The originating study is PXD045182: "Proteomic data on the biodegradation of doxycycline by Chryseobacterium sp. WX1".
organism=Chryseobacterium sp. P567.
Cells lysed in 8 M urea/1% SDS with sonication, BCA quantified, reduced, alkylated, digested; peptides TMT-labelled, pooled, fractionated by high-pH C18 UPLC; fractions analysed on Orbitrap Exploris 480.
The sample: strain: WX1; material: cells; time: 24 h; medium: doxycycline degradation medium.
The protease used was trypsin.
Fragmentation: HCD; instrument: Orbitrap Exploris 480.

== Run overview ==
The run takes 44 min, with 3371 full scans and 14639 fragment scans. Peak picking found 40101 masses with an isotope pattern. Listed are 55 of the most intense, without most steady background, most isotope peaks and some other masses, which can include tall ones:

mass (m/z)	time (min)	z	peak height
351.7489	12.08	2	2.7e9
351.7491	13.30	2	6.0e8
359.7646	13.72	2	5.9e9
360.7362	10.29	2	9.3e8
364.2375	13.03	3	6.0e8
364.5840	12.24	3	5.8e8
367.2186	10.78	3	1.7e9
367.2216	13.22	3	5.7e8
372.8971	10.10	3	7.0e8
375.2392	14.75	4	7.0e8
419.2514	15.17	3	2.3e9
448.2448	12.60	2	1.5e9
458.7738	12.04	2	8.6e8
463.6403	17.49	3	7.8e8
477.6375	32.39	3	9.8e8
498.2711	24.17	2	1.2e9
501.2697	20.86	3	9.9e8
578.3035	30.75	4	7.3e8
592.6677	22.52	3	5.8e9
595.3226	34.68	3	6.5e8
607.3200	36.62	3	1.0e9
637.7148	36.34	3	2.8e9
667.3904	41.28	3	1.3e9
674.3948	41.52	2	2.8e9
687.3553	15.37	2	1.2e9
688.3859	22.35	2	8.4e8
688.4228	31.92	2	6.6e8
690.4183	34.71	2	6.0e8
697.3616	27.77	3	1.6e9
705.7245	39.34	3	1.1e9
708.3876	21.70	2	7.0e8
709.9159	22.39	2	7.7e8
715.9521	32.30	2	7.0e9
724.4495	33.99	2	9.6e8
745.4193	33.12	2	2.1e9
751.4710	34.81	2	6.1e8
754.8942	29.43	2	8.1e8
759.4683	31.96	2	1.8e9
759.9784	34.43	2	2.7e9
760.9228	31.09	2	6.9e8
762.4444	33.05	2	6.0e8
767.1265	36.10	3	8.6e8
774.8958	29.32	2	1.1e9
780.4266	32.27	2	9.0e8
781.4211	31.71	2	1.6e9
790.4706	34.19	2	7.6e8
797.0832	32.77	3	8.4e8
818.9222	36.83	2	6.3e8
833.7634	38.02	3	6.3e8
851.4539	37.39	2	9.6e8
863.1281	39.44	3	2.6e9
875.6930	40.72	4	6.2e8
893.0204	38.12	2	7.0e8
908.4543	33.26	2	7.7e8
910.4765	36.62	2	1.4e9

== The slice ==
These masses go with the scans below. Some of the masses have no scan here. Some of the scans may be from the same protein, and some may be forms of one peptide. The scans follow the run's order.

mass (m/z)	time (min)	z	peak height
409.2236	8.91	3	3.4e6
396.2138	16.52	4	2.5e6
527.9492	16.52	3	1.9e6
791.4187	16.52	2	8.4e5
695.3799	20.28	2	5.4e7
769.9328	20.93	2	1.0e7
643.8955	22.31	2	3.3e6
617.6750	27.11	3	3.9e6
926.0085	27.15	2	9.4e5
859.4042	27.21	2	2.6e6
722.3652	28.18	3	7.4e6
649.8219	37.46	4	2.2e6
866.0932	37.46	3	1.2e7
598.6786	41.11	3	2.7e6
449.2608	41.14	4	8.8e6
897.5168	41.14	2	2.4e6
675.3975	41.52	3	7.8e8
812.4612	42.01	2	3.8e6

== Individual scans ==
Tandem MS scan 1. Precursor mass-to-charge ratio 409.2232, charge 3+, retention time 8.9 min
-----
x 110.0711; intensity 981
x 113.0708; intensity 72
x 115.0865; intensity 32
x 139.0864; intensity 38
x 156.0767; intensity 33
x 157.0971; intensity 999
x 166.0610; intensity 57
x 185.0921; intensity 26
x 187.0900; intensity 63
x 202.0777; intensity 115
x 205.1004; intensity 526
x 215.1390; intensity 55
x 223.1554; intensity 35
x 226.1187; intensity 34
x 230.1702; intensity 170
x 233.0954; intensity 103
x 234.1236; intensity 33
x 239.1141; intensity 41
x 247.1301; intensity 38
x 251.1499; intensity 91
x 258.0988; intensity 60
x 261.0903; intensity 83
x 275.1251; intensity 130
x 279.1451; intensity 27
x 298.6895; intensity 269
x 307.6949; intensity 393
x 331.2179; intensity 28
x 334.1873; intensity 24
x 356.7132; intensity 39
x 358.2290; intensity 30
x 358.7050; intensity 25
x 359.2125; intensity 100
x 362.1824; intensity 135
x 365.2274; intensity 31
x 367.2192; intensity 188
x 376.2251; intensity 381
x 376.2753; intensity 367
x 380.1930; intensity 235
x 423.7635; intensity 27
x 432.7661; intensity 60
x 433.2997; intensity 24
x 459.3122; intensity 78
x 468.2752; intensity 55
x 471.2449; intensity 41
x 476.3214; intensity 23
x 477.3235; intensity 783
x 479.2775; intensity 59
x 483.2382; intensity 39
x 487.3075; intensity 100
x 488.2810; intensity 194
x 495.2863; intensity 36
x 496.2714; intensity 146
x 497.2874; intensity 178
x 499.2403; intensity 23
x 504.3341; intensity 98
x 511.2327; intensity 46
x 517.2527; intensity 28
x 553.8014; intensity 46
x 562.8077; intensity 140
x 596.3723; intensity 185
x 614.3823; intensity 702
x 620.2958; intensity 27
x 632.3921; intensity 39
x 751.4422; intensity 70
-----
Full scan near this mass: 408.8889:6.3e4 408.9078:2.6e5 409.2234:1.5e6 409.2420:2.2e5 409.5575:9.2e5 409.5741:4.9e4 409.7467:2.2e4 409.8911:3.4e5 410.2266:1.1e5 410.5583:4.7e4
Call: TMEIHHTK(+229.16)
ID confidence: high, 99%
Source protein: Superoxide dismutase (EU348_17635, A0A411DRE6, Chryseobacterium indologenes)
Identified fragments:
mz,ion
110.0711,H immonium
477.3235,y2
614.3823,y3
205.1004,a2
307.6949,y3++
376.2251,y4++
376.2753,y1
298.6895,y3-H2O++
380.1930,int. EIH
488.2810,y6-H2O++
367.2192,y4-H2O++
596.3723,y3-H2O
497.2874,y6++
230.1702,cleaved tag
562.8077,y7++
362.1824,int. EIH-H2O
275.1251,int. HH
233.0954,b2
251.1499,int. IH
261.0903,int. ME
459.3122,y2-H2O
751.4422,y4
432.7661,y5++
553.8014,y7-H2O++
511.2327,int. MEIH
239.1141,int. HT
247.1301,int. HH-CO
223.1554,int. IH-CO
517.2527,int. EIHH
423.7635,y5-H2O++

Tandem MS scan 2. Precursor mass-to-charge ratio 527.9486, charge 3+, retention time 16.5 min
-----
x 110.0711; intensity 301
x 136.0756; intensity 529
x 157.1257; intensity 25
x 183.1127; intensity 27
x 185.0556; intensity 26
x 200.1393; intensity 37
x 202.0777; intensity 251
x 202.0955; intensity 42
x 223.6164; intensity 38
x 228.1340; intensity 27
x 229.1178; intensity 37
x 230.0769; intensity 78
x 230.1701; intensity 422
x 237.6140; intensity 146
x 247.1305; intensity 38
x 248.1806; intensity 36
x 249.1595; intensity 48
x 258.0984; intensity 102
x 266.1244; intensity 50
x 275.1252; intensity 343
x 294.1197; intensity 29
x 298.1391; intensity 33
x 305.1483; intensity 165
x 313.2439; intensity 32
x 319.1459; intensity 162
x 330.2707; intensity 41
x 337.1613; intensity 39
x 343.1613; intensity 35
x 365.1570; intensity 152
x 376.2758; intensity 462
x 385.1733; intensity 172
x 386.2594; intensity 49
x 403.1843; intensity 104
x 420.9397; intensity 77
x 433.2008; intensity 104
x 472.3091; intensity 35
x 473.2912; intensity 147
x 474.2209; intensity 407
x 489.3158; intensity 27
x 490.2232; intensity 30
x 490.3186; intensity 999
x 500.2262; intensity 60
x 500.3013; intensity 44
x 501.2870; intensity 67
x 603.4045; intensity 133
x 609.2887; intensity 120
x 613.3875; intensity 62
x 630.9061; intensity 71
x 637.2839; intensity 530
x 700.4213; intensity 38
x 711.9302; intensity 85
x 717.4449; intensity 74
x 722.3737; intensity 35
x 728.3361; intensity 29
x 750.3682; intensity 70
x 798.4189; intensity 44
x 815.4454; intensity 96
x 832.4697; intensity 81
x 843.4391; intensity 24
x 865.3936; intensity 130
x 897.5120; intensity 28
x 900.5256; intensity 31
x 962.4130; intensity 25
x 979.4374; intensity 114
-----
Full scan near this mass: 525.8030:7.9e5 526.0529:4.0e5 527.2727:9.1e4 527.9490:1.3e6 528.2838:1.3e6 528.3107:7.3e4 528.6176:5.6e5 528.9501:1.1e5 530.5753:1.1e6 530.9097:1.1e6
Call: HHQAYIDNLNK(+229.16)
ID confidence: high, 99%
Source protein: Superoxide dismutase (EU348_17635, A0A411DRE6, Chryseobacterium indologenes)
Identified fragments:
mz,ion
490.3186,y2
637.2839,b5
136.0756,Y immonium
376.2758,y1
230.1701,cleaved tag
474.2209,b4
275.1252,b2
110.0711,H immonium
385.1733,b3-H2O
319.1459,b5++
237.6140,b4++
603.4045,y3
865.3936,b7
609.2887,a5
979.4374,b8
403.1843,b3
433.2008,b7++
815.4454,y5-NH3
832.4697,y5
230.0769,int. DN
717.4449,y4
750.3682,b6
500.2262,int. HQAY
266.1244,int. HQ
202.0955,b3++
337.1613,int. HQA
700.4213,y4-NH3
247.1305,a2
200.1393,int. NL-CO
229.1178,int. ID
343.1613,int. IDN
472.3091,y2-H2O
722.3737,a6
490.2232,b8++
228.1340,int. NL
962.4130,b8-NH3

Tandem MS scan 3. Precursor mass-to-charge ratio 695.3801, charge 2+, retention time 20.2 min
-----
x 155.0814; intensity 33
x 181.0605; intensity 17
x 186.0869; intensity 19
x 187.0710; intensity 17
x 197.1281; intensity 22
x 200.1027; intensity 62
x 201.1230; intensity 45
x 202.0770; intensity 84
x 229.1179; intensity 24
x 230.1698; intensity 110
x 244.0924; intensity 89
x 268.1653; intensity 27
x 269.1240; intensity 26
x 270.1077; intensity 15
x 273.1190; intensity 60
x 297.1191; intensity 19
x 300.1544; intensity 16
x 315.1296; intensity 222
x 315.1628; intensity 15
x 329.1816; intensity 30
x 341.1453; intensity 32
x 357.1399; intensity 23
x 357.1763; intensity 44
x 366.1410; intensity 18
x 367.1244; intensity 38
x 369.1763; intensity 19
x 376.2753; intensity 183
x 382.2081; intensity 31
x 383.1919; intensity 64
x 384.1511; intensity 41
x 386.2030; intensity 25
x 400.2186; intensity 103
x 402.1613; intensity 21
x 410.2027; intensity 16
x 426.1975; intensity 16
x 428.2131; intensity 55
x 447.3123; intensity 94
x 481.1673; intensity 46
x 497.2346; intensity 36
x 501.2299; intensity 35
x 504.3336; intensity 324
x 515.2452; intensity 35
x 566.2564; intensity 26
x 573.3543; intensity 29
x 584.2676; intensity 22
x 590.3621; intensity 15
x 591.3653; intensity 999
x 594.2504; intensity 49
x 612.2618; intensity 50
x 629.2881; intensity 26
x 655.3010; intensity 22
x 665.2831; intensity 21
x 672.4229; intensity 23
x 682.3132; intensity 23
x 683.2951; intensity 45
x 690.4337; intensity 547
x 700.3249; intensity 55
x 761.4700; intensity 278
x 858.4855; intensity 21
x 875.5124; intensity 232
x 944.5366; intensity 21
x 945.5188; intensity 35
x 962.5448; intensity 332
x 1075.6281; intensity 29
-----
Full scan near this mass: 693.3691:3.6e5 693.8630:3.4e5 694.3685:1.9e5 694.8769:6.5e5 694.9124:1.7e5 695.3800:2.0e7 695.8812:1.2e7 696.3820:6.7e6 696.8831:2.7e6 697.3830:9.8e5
Call: AGADLSNAVSGAK(+229.16)
ID confidence: high, 99%
Source protein: HU family DNA-binding protein (EG352_10755, A0A1Z3W477, Chryseobacterium indologenes)
Identified fragments:
mz,ion
591.3653,y4
690.4337,y5
962.5448,y8
504.3336,y3
761.4700,y6
875.5124,y7
315.1296,b4
376.2753,y1
230.1698,cleaved tag
400.2186,a5
447.3123,y2
244.0924,int. GAD
200.1027,b3
273.1190,int. SNA
700.3249,b8
428.2131,b5
612.2618,b7-NH3
683.2951,b8-NH3
201.1230,int. LS
357.1763,int. GADL
497.2346,b6-H2O
515.2452,b6
945.5188,y8-NH3
573.3543,y4-H2O
1075.6281,y9
629.2881,b7
386.2030,int. LSNA
229.1179,int. DL
672.4229,y5-H2O
682.3132,b8-H2O
858.4855,y7-NH3
944.5366,y8-H2O
297.1191,b4-H2O
186.0869,int. NA
187.0710,int. AD
410.2027,b5-H2O
300.1544,int. ADL

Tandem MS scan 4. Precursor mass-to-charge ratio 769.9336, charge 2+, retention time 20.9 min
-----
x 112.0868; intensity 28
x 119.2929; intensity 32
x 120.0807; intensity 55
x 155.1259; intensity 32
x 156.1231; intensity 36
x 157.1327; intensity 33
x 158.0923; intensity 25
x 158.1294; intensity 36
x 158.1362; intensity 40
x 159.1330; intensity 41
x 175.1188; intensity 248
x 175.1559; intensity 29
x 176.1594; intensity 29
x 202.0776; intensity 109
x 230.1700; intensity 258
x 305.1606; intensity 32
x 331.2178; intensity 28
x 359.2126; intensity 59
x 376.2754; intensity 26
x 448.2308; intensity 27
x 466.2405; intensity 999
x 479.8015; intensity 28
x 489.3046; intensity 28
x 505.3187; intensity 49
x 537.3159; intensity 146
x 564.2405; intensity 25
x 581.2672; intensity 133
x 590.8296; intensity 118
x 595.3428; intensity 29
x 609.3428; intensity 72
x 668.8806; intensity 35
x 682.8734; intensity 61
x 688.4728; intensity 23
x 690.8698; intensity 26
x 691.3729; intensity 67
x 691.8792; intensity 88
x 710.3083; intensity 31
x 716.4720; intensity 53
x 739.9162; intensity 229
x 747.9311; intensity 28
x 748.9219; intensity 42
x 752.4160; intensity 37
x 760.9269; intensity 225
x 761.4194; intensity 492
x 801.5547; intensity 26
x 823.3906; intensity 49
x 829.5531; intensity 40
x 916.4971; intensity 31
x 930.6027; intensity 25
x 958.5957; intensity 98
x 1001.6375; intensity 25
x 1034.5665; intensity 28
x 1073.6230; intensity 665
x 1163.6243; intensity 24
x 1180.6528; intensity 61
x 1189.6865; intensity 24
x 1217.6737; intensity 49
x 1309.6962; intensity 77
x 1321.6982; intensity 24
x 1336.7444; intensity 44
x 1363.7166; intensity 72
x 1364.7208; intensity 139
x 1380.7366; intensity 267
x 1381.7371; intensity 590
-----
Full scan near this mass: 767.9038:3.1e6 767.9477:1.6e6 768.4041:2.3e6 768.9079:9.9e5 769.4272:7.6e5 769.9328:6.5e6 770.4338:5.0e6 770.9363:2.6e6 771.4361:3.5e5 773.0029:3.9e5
Call: (+229.16)-EK(+229.16)LEDGSFR
ID confidence: high, 99%
Source protein: DNA gyrase subunit B (gyrB, A0A411DLW2, Chryseobacterium indologenes)
Identified fragments:
mz,ion
466.2405,y4
1073.6230,b5
761.4194,precursor-NH3++
230.1700,cleaved tag
175.1188,y1
760.9269,precursor-H2O++
537.3159,b5++
581.2672,y5
590.8296,y8++
958.5957,b4
609.3428,b7++
1180.6528,y8
682.8734,b8++
359.2126,b1
120.0807,F immonium
716.4720,b2
823.3906,y7
1217.6737,b7
829.5531,b3
305.1606,y2-NH3
710.3083,y6
331.2178,a1
112.0868,R-NH3 immonium
479.8015,b4++
448.2308,y4-H2O
801.5547,a3
564.2405,y5-NH3
158.0923,y1-NH3
930.6027,a4
1163.6243,y8-NH3
1189.6865,a7
688.4728,a2

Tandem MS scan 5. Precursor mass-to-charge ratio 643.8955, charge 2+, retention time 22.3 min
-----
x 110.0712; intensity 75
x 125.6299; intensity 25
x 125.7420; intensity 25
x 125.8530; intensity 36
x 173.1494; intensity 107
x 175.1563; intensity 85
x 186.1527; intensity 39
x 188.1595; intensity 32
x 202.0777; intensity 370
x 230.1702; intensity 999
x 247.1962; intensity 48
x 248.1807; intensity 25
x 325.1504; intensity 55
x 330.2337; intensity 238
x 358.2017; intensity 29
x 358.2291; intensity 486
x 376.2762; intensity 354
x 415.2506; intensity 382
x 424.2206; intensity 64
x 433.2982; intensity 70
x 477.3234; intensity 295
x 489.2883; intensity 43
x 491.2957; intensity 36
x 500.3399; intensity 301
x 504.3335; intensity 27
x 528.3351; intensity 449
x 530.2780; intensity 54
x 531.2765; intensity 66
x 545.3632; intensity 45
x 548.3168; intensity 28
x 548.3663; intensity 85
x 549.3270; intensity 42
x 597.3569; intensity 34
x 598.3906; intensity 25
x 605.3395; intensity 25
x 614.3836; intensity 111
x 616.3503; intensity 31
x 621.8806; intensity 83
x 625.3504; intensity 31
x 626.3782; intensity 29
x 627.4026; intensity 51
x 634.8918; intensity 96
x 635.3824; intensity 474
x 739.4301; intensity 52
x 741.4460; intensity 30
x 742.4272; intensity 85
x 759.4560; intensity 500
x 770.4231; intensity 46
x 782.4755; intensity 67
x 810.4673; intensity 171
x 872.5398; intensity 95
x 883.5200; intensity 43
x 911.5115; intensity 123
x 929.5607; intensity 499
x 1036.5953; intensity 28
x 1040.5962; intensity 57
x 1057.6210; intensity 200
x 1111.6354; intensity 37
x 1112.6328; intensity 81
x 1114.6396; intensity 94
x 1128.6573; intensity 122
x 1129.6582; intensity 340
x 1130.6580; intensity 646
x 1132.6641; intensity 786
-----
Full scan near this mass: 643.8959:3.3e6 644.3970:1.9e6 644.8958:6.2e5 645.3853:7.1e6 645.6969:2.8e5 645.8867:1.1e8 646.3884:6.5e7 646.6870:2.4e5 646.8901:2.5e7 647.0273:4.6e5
Call: (+229.16)-QGINPATK(+229.16)
ID confidence: medium, 80%
Source protein: HU family DNA-binding protein (EG352_10755, A0A1Z3W477, Chryseobacterium indologenes), if the peptide is right
Identified fragments:
mz,ion
230.1702,cleaved tag
759.4560,y5
929.5607,y7
358.2291,b1
635.3824,precursor-NH3++
528.3351,b3
415.2506,b2
376.2762,y1
500.3399,a3
477.3234,y2
330.2337,a1
810.4673,b6
911.5115,b7
634.8918,precursor-H2O++
872.5398,y6
548.3663,y3
742.4272,y5-NH3
782.4755,a6
739.4301,b5
627.4026,y4-H2O
883.5200,a7
625.3504,b4-NH3
741.4460,y5-H2O

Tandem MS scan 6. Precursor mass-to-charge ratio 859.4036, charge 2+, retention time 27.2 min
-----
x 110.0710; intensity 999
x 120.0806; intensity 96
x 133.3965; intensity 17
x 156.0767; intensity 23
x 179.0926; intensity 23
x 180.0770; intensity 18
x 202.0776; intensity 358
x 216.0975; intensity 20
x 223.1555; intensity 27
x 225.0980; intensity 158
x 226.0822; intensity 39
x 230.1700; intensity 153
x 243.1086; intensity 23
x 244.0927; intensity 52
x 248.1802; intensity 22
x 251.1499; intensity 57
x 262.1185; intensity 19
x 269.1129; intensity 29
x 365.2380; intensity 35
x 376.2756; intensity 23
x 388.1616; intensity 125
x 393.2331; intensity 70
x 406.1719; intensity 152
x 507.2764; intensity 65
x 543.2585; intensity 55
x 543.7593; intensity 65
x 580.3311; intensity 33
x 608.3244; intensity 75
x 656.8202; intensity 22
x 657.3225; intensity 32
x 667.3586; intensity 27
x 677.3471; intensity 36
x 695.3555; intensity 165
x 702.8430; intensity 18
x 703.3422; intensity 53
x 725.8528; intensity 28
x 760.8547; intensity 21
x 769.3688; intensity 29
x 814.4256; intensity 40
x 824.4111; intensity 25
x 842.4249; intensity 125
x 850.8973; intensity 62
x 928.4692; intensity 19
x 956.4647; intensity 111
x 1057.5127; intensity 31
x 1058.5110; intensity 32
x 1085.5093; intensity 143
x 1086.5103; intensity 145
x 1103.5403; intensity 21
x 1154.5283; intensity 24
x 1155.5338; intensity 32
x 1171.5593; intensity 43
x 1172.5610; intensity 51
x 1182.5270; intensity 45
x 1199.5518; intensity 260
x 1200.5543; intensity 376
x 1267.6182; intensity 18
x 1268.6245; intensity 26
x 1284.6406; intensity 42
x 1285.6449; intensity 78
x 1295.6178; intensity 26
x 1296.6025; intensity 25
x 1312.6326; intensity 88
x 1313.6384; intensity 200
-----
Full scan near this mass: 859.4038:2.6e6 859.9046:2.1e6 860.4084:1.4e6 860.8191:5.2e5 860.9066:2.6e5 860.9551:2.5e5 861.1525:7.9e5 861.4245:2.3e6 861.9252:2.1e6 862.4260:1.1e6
Call: (+229.16)-YNTSFNENLHSY
ID confidence: high, 99%
Source protein: DNA gyrase subunit B (gyrB, A0A411DLW2, Chryseobacterium indologenes)
Identified fragments:
mz,ion
110.0710,H immonium
1200.5543,b8 M+1
1199.5518,b8
695.3555,b4
225.0980,int. HS
230.1700,cleaved tag
406.1719,y3
1086.5103,b7 M+1
1085.5093,b7
388.1616,y3-H2O
842.4249,b5
956.4647,b6
120.0806,F immonium
1312.6326,b9
608.3244,b3
393.2331,b1
507.2764,b2
850.8973,precursor-NH3++
251.1499,int. LH
244.0927,int. NE
1172.5610,a8 M+1
1182.5270,b8-NH3
1171.5593,a8
1284.6406,a9
814.4256,a5
226.0822,int. NE-H2O
677.3471,b4-H2O
365.2380,a1
580.3311,a3
1058.5110,a7 M+1
1057.5127,a7
269.1129,y2
223.1555,int. LH-CO
667.3586,a4
1295.6178,b9-NH3
824.4111,b5-H2O
216.0975,int. NT
928.4692,a6
262.1185,int. FN

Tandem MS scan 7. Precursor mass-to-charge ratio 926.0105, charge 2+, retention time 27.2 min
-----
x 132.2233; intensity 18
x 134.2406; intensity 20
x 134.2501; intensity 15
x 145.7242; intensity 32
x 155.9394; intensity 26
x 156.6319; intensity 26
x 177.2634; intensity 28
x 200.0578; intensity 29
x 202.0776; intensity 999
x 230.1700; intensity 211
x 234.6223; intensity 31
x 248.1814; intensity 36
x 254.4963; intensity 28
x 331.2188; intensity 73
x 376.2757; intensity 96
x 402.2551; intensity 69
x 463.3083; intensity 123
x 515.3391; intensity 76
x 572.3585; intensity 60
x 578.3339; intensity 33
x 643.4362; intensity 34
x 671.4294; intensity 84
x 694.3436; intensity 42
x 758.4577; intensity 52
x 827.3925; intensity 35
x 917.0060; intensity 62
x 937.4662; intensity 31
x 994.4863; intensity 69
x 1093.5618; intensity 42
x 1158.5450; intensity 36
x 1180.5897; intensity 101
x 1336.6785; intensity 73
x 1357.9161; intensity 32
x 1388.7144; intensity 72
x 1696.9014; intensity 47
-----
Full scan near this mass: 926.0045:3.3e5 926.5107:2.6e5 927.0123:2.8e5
Call: (+229.16)-TALGVSVGTEEDSK(+229.16)
ID confidence: high, 99%
Source protein: DNA gyrase subunit B (gyrB, A0A411DLW2, Chryseobacterium indologenes)
Identified fragments:
mz,ion
230.1700,cleaved tag
463.3083,y2
1180.5897,y9
376.2757,y1
671.4294,b5
515.3391,b3
1336.6785,y11
331.2188,b1
1388.7144,b12
402.2551,b2
994.4863,y7
917.0060,precursor-H2O++
572.3585,b4
758.4577,b6
1093.5618,y8
643.4362,a5
578.3339,y3
937.4662,y6

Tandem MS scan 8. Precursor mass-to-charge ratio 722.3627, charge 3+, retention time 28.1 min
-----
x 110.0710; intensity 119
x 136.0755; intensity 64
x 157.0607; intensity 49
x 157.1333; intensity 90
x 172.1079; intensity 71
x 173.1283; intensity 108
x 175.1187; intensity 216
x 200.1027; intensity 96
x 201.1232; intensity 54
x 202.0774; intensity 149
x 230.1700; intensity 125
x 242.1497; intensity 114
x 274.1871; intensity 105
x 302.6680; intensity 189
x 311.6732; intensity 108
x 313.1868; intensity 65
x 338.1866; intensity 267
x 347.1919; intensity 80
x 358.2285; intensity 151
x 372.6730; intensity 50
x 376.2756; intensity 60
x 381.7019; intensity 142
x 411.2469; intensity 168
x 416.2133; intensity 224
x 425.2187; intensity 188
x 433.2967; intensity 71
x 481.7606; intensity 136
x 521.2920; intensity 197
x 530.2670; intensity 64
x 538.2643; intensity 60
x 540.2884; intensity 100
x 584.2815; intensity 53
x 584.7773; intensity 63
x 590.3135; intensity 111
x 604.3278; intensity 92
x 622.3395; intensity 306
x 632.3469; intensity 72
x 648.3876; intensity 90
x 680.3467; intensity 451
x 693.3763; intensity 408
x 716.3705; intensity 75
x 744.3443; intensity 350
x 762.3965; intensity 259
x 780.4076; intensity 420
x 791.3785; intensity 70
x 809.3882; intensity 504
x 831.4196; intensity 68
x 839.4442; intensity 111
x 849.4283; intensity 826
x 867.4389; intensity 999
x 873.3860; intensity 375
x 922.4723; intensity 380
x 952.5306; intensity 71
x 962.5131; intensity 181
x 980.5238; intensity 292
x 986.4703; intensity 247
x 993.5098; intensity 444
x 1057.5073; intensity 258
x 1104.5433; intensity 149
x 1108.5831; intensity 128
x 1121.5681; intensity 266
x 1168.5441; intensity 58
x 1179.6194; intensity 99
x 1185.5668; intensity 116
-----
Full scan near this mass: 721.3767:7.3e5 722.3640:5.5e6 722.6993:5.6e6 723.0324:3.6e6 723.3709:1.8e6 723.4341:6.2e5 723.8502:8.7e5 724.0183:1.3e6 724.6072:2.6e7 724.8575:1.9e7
Call: (+229.16)-QYTASSIQALEGM(+15.99)EHVR
ID confidence: fairly high, 90%
Source protein: DNA gyrase subunit B (gyrB, A0A411DLW2, Chryseobacterium indologenes)
Identified fragments:
mz,ion
867.4389,b6
849.4283,b6-H2O
809.3882,y7-CH4SO
680.3467,y6-CH4SO
993.5098,y9-CH4SO
780.4076,b5
693.3763,b4
922.4723,y8-CH4SO
873.3860,y7
744.3443,y6
622.3395,b3
980.5238,b7
1121.5681,y10-CH4SO
762.3965,b5-H2O
1057.5073,y9
986.4703,y8
416.2133,int. SSIQ
175.1187,y1
521.2920,b2
962.5131,b7-H2O
411.2469,y3
358.2285,b1
1108.5831,b8
230.1700,cleaved tag
110.0710,H immonium
1185.5668,y10
242.1497,int. IQ
839.4442,a6
173.1283,int. SI-CO
274.1871,y2
540.2884,y4
1179.6194,b9
200.1027,int. QA
604.3278,b3-H2O
172.1079,int. QA-CO
952.5306,a7
313.1868,int. IQA
136.0755,Y immonium
584.7773,y10-NH3++
1168.5441,y10-NH3
201.1232,int. SI
584.2815,y10-H2O++
372.6730,y6++

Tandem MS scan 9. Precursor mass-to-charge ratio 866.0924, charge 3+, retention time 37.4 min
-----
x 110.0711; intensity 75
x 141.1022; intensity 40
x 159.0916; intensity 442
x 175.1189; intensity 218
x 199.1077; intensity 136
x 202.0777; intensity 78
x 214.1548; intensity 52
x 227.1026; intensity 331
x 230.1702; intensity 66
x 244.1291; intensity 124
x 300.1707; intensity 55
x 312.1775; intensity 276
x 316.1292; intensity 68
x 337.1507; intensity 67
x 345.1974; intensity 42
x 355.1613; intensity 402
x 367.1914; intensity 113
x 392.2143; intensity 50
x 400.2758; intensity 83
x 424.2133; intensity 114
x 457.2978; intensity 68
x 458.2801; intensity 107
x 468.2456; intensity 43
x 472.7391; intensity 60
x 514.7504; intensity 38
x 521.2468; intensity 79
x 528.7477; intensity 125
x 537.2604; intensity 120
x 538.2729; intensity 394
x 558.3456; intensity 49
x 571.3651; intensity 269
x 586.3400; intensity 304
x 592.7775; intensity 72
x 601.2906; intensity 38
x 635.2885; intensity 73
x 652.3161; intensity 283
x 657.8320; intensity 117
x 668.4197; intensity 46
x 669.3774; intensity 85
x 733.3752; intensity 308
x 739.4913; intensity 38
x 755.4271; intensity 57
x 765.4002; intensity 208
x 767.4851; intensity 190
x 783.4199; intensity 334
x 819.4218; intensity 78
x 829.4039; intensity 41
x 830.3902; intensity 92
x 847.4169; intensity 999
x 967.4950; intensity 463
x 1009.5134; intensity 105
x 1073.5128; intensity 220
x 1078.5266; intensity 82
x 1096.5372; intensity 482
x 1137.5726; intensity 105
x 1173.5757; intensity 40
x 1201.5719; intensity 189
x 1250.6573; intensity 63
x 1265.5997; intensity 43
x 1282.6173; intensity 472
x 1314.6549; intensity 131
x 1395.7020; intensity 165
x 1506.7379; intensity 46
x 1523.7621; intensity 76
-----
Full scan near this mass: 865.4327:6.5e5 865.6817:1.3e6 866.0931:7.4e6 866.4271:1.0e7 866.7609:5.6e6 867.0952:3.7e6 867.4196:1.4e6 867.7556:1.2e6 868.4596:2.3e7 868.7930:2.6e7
Call: (+229.16)-GLGEM(+15.99)NPEQLWETTLNPEHR
ID confidence: high, 99%
Source protein: DNA gyrase subunit B (gyrB, A0A411DLW2, Chryseobacterium indologenes)
Identified fragments:
mz,ion
847.4169,b6
1096.5372,y9
1282.6173,y10
967.4950,y8
159.0916,W immonium
355.1613,int. PEQ
538.2729,y4
783.4199,b6-CH4SO
227.1026,int. PE
733.3752,b5
586.3400,b4
652.3161,y5
312.1775,y2
1073.5128,b8
175.1189,y1
765.4002,y6
1201.5719,b9
1395.7020,y11
199.1077,int. PE-CO
1314.6549,b10
1009.5134,b8-CH4SO
1137.5726,b9-CH4SO
830.3902,b6-NH3
669.3774,b5-CH4SO
400.2758,b2
1078.5266,y9-H2O
521.2468,y4-NH3
819.4218,a6
1523.7621,y12
110.0711,H immonium
635.2885,y5-NH3
316.1292,int. WE
457.2978,b3
337.1507,int. PEQ-H2O
230.1702,cleaved tag
1250.6573,b10-CH4SO
300.1707,int. LW
558.3456,a4
1506.7379,y12-NH3
468.2456,int. PEQL
1265.5997,y10-NH3
829.4039,b6-H2O
1173.5757,a9

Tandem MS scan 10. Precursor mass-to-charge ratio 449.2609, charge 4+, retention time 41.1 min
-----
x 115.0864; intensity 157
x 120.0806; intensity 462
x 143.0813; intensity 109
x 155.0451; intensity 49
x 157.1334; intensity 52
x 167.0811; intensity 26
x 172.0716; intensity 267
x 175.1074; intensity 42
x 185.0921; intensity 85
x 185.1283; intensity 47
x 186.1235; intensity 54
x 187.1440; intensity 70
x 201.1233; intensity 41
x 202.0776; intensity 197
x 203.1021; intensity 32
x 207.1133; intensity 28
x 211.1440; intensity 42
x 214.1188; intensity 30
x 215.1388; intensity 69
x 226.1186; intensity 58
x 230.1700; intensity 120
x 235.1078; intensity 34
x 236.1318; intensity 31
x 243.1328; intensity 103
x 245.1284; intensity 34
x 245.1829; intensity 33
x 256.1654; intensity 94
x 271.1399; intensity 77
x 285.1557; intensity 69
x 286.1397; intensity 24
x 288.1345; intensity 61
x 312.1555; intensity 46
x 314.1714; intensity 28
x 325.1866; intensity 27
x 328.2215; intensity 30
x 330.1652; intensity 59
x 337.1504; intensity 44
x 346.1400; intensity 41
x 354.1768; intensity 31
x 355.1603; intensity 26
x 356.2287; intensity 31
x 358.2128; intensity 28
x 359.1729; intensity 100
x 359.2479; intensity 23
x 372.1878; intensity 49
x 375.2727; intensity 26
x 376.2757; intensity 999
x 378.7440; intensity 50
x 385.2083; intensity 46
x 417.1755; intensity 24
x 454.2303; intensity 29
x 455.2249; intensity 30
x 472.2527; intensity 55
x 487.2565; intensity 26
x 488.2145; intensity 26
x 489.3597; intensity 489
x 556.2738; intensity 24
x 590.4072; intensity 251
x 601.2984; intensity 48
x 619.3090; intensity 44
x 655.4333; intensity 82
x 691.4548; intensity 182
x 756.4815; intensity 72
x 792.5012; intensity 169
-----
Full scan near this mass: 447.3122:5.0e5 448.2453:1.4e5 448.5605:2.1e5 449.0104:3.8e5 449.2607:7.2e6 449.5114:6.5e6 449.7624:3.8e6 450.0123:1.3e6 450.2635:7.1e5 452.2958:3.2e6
Call: AALESFIGNVTTTLK(+229.16)
ID confidence: high, 99%
Source protein: HU family DNA-binding protein (EG352_10755, A0A1Z3W477, Chryseobacterium indologenes)
Identified fragments:
mz,ion
376.2757,y1
489.3597,y2
120.0806,F immonium
172.0716,int. GN
590.4072,y3
691.4548,y4
792.5012,y5
115.0864,a2
230.1700,cleaved tag
143.0813,b2
243.1328,int. LE
256.1654,b3
185.0921,int. TT-H2O
271.1399,int. GNV
187.1440,int. TL-CO
215.1388,int. TL
285.1557,int. IGN
330.1652,int. LES
186.1235,int. NV-CO
157.1334,int. AL-CO
372.1878,int. GNVT
601.2984,b6-H2O
185.1283,int. AL
312.1555,int. LES-H2O
385.2083,b4
619.3090,b6
175.1074,int. TT-CO
201.1233,int. VT
235.1078,int. SF
245.1829,y2++
203.1021,int. TT
214.1188,int. NV
454.2303,b5-H2O
207.1133,int. SF-CO
314.1714,int. ALE
359.2479,y1-NH3

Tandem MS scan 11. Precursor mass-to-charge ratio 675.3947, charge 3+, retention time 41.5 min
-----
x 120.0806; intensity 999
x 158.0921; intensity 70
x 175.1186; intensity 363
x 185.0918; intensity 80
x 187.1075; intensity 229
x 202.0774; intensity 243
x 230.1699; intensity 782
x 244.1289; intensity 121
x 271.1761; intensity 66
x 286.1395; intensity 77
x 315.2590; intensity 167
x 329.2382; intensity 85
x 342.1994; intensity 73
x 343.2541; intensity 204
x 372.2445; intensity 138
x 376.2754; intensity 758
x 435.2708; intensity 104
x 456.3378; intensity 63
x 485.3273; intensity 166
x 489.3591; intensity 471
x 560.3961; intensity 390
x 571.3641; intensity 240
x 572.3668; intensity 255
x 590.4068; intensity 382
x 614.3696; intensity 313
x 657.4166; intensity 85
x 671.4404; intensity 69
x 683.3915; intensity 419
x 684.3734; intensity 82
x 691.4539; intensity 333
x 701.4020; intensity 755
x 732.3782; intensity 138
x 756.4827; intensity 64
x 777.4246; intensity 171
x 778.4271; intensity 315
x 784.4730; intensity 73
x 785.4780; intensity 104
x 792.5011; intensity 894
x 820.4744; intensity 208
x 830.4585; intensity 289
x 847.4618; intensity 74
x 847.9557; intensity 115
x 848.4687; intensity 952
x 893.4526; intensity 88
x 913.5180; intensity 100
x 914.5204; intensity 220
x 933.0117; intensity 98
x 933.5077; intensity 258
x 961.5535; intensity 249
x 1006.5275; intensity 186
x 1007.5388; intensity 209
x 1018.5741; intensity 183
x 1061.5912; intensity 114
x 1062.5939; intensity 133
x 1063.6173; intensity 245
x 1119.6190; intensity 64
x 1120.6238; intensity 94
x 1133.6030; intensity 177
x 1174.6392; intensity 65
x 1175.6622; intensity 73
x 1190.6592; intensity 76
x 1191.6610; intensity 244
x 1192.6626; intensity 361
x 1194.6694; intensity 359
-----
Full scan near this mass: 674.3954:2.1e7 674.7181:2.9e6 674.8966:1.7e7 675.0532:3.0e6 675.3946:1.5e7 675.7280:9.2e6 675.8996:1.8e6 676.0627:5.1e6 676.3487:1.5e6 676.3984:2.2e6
Relative to scan 10, this peptide measures about 230.15 Da heavier. The peaks in common include that scan's y1, y2, y3, y4 and y5.
Call: (+229.16)-AALESFIGN(+0.98)VTTTLK(+229.16)
ID confidence: high, 99%
Source protein: HU family DNA-binding protein (EG352_10755, A0A1Z3W477, Chryseobacterium indologenes)
Identified fragments:
mz,ion
120.0806,F immonium
848.4687,b6
792.5011,y5
230.1699,cleaved tag
376.2754,y1
701.4020,b5
489.3591,y2
683.3915,b5-H2O
590.4068,y3
691.4539,y4
614.3696,b4
830.4585,b6-H2O
961.5535,b7
1063.6173,y8
820.4744,a6
1018.5741,b8
1133.6030,b9
485.3273,b3
372.2445,b2
286.1395,int. IGN(+0.98)

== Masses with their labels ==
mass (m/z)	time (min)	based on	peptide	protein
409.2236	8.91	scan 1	TMEIHHTK(+229.16)	Superoxide dismutase (A0A411DRE6)
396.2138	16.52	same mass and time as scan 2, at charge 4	HHQAYIDNLNK(+229.16)	Superoxide dismutase (A0A411DRE6)
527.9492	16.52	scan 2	HHQAYIDNLNK(+229.16)	Superoxide dismutase (A0A411DRE6)
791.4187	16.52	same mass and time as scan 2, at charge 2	HHQAYIDNLNK(+229.16)	Superoxide dismutase (A0A411DRE6)
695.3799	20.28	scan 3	AGADLSNAVSGAK(+229.16)	HU family DNA-binding protein (A0A1Z3W477)
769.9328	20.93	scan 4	(+229.16)-EK(+229.16)LEDGSFR	gyrB
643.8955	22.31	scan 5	(+229.16)-QGINPATK(+229.16) (uncertain)	HU family DNA-binding protein (A0A1Z3W477), if the peptide is right
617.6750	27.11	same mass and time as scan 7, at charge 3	(+229.16)-TALGVSVGTEEDSK(+229.16)	gyrB
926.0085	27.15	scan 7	(+229.16)-TALGVSVGTEEDSK(+229.16)	gyrB
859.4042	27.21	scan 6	(+229.16)-YNTSFNENLHSY	gyrB
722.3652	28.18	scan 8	(+229.16)-QYTASSIQALEGM(+15.99)EHVR	gyrB
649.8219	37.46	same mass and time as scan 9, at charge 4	(+229.16)-GLGEM(+15.99)NPEQLWETTLNPEHR	gyrB
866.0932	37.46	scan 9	(+229.16)-GLGEM(+15.99)NPEQLWETTLNPEHR	gyrB
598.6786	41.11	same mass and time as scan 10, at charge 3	AALESFIGNVTTTLK(+229.16)	HU family DNA-binding protein (A0A1Z3W477)
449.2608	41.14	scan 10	AALESFIGNVTTTLK(+229.16)	HU family DNA-binding protein (A0A1Z3W477)
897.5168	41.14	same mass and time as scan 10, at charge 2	AALESFIGNVTTTLK(+229.16)	HU family DNA-binding protein (A0A1Z3W477)
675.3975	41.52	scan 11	(+229.16)-AALESFIGN(+0.98)VTTTLK(+229.16)	HU family DNA-binding protein (A0A1Z3W477)
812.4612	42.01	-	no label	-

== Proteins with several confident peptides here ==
- Scans 1 and 2: 2 peptides of Superoxide dismutase (EU348_17635, A0A411DRE6, Chryseobacterium indologenes). These scans cover residues 23-41 of its 198 residues.
- Scans 3, 10 and 11: 2 peptides of HU family DNA-binding protein (EG352_10755, A0A1Z3W477, Chryseobacterium indologenes). These scans cover residues 23-37 and 82-94 of its 96 residues. Scan 5 may belong here too.
- Scans 4, 6, 7, 8 and 9: 5 peptides of DNA gyrase subunit B (gyrB, A0A411DLW2, Chryseobacterium indologenes). These scans cover residues 5-21, 209-217, 263-274, 477-490 and 582-601 of its 644 residues.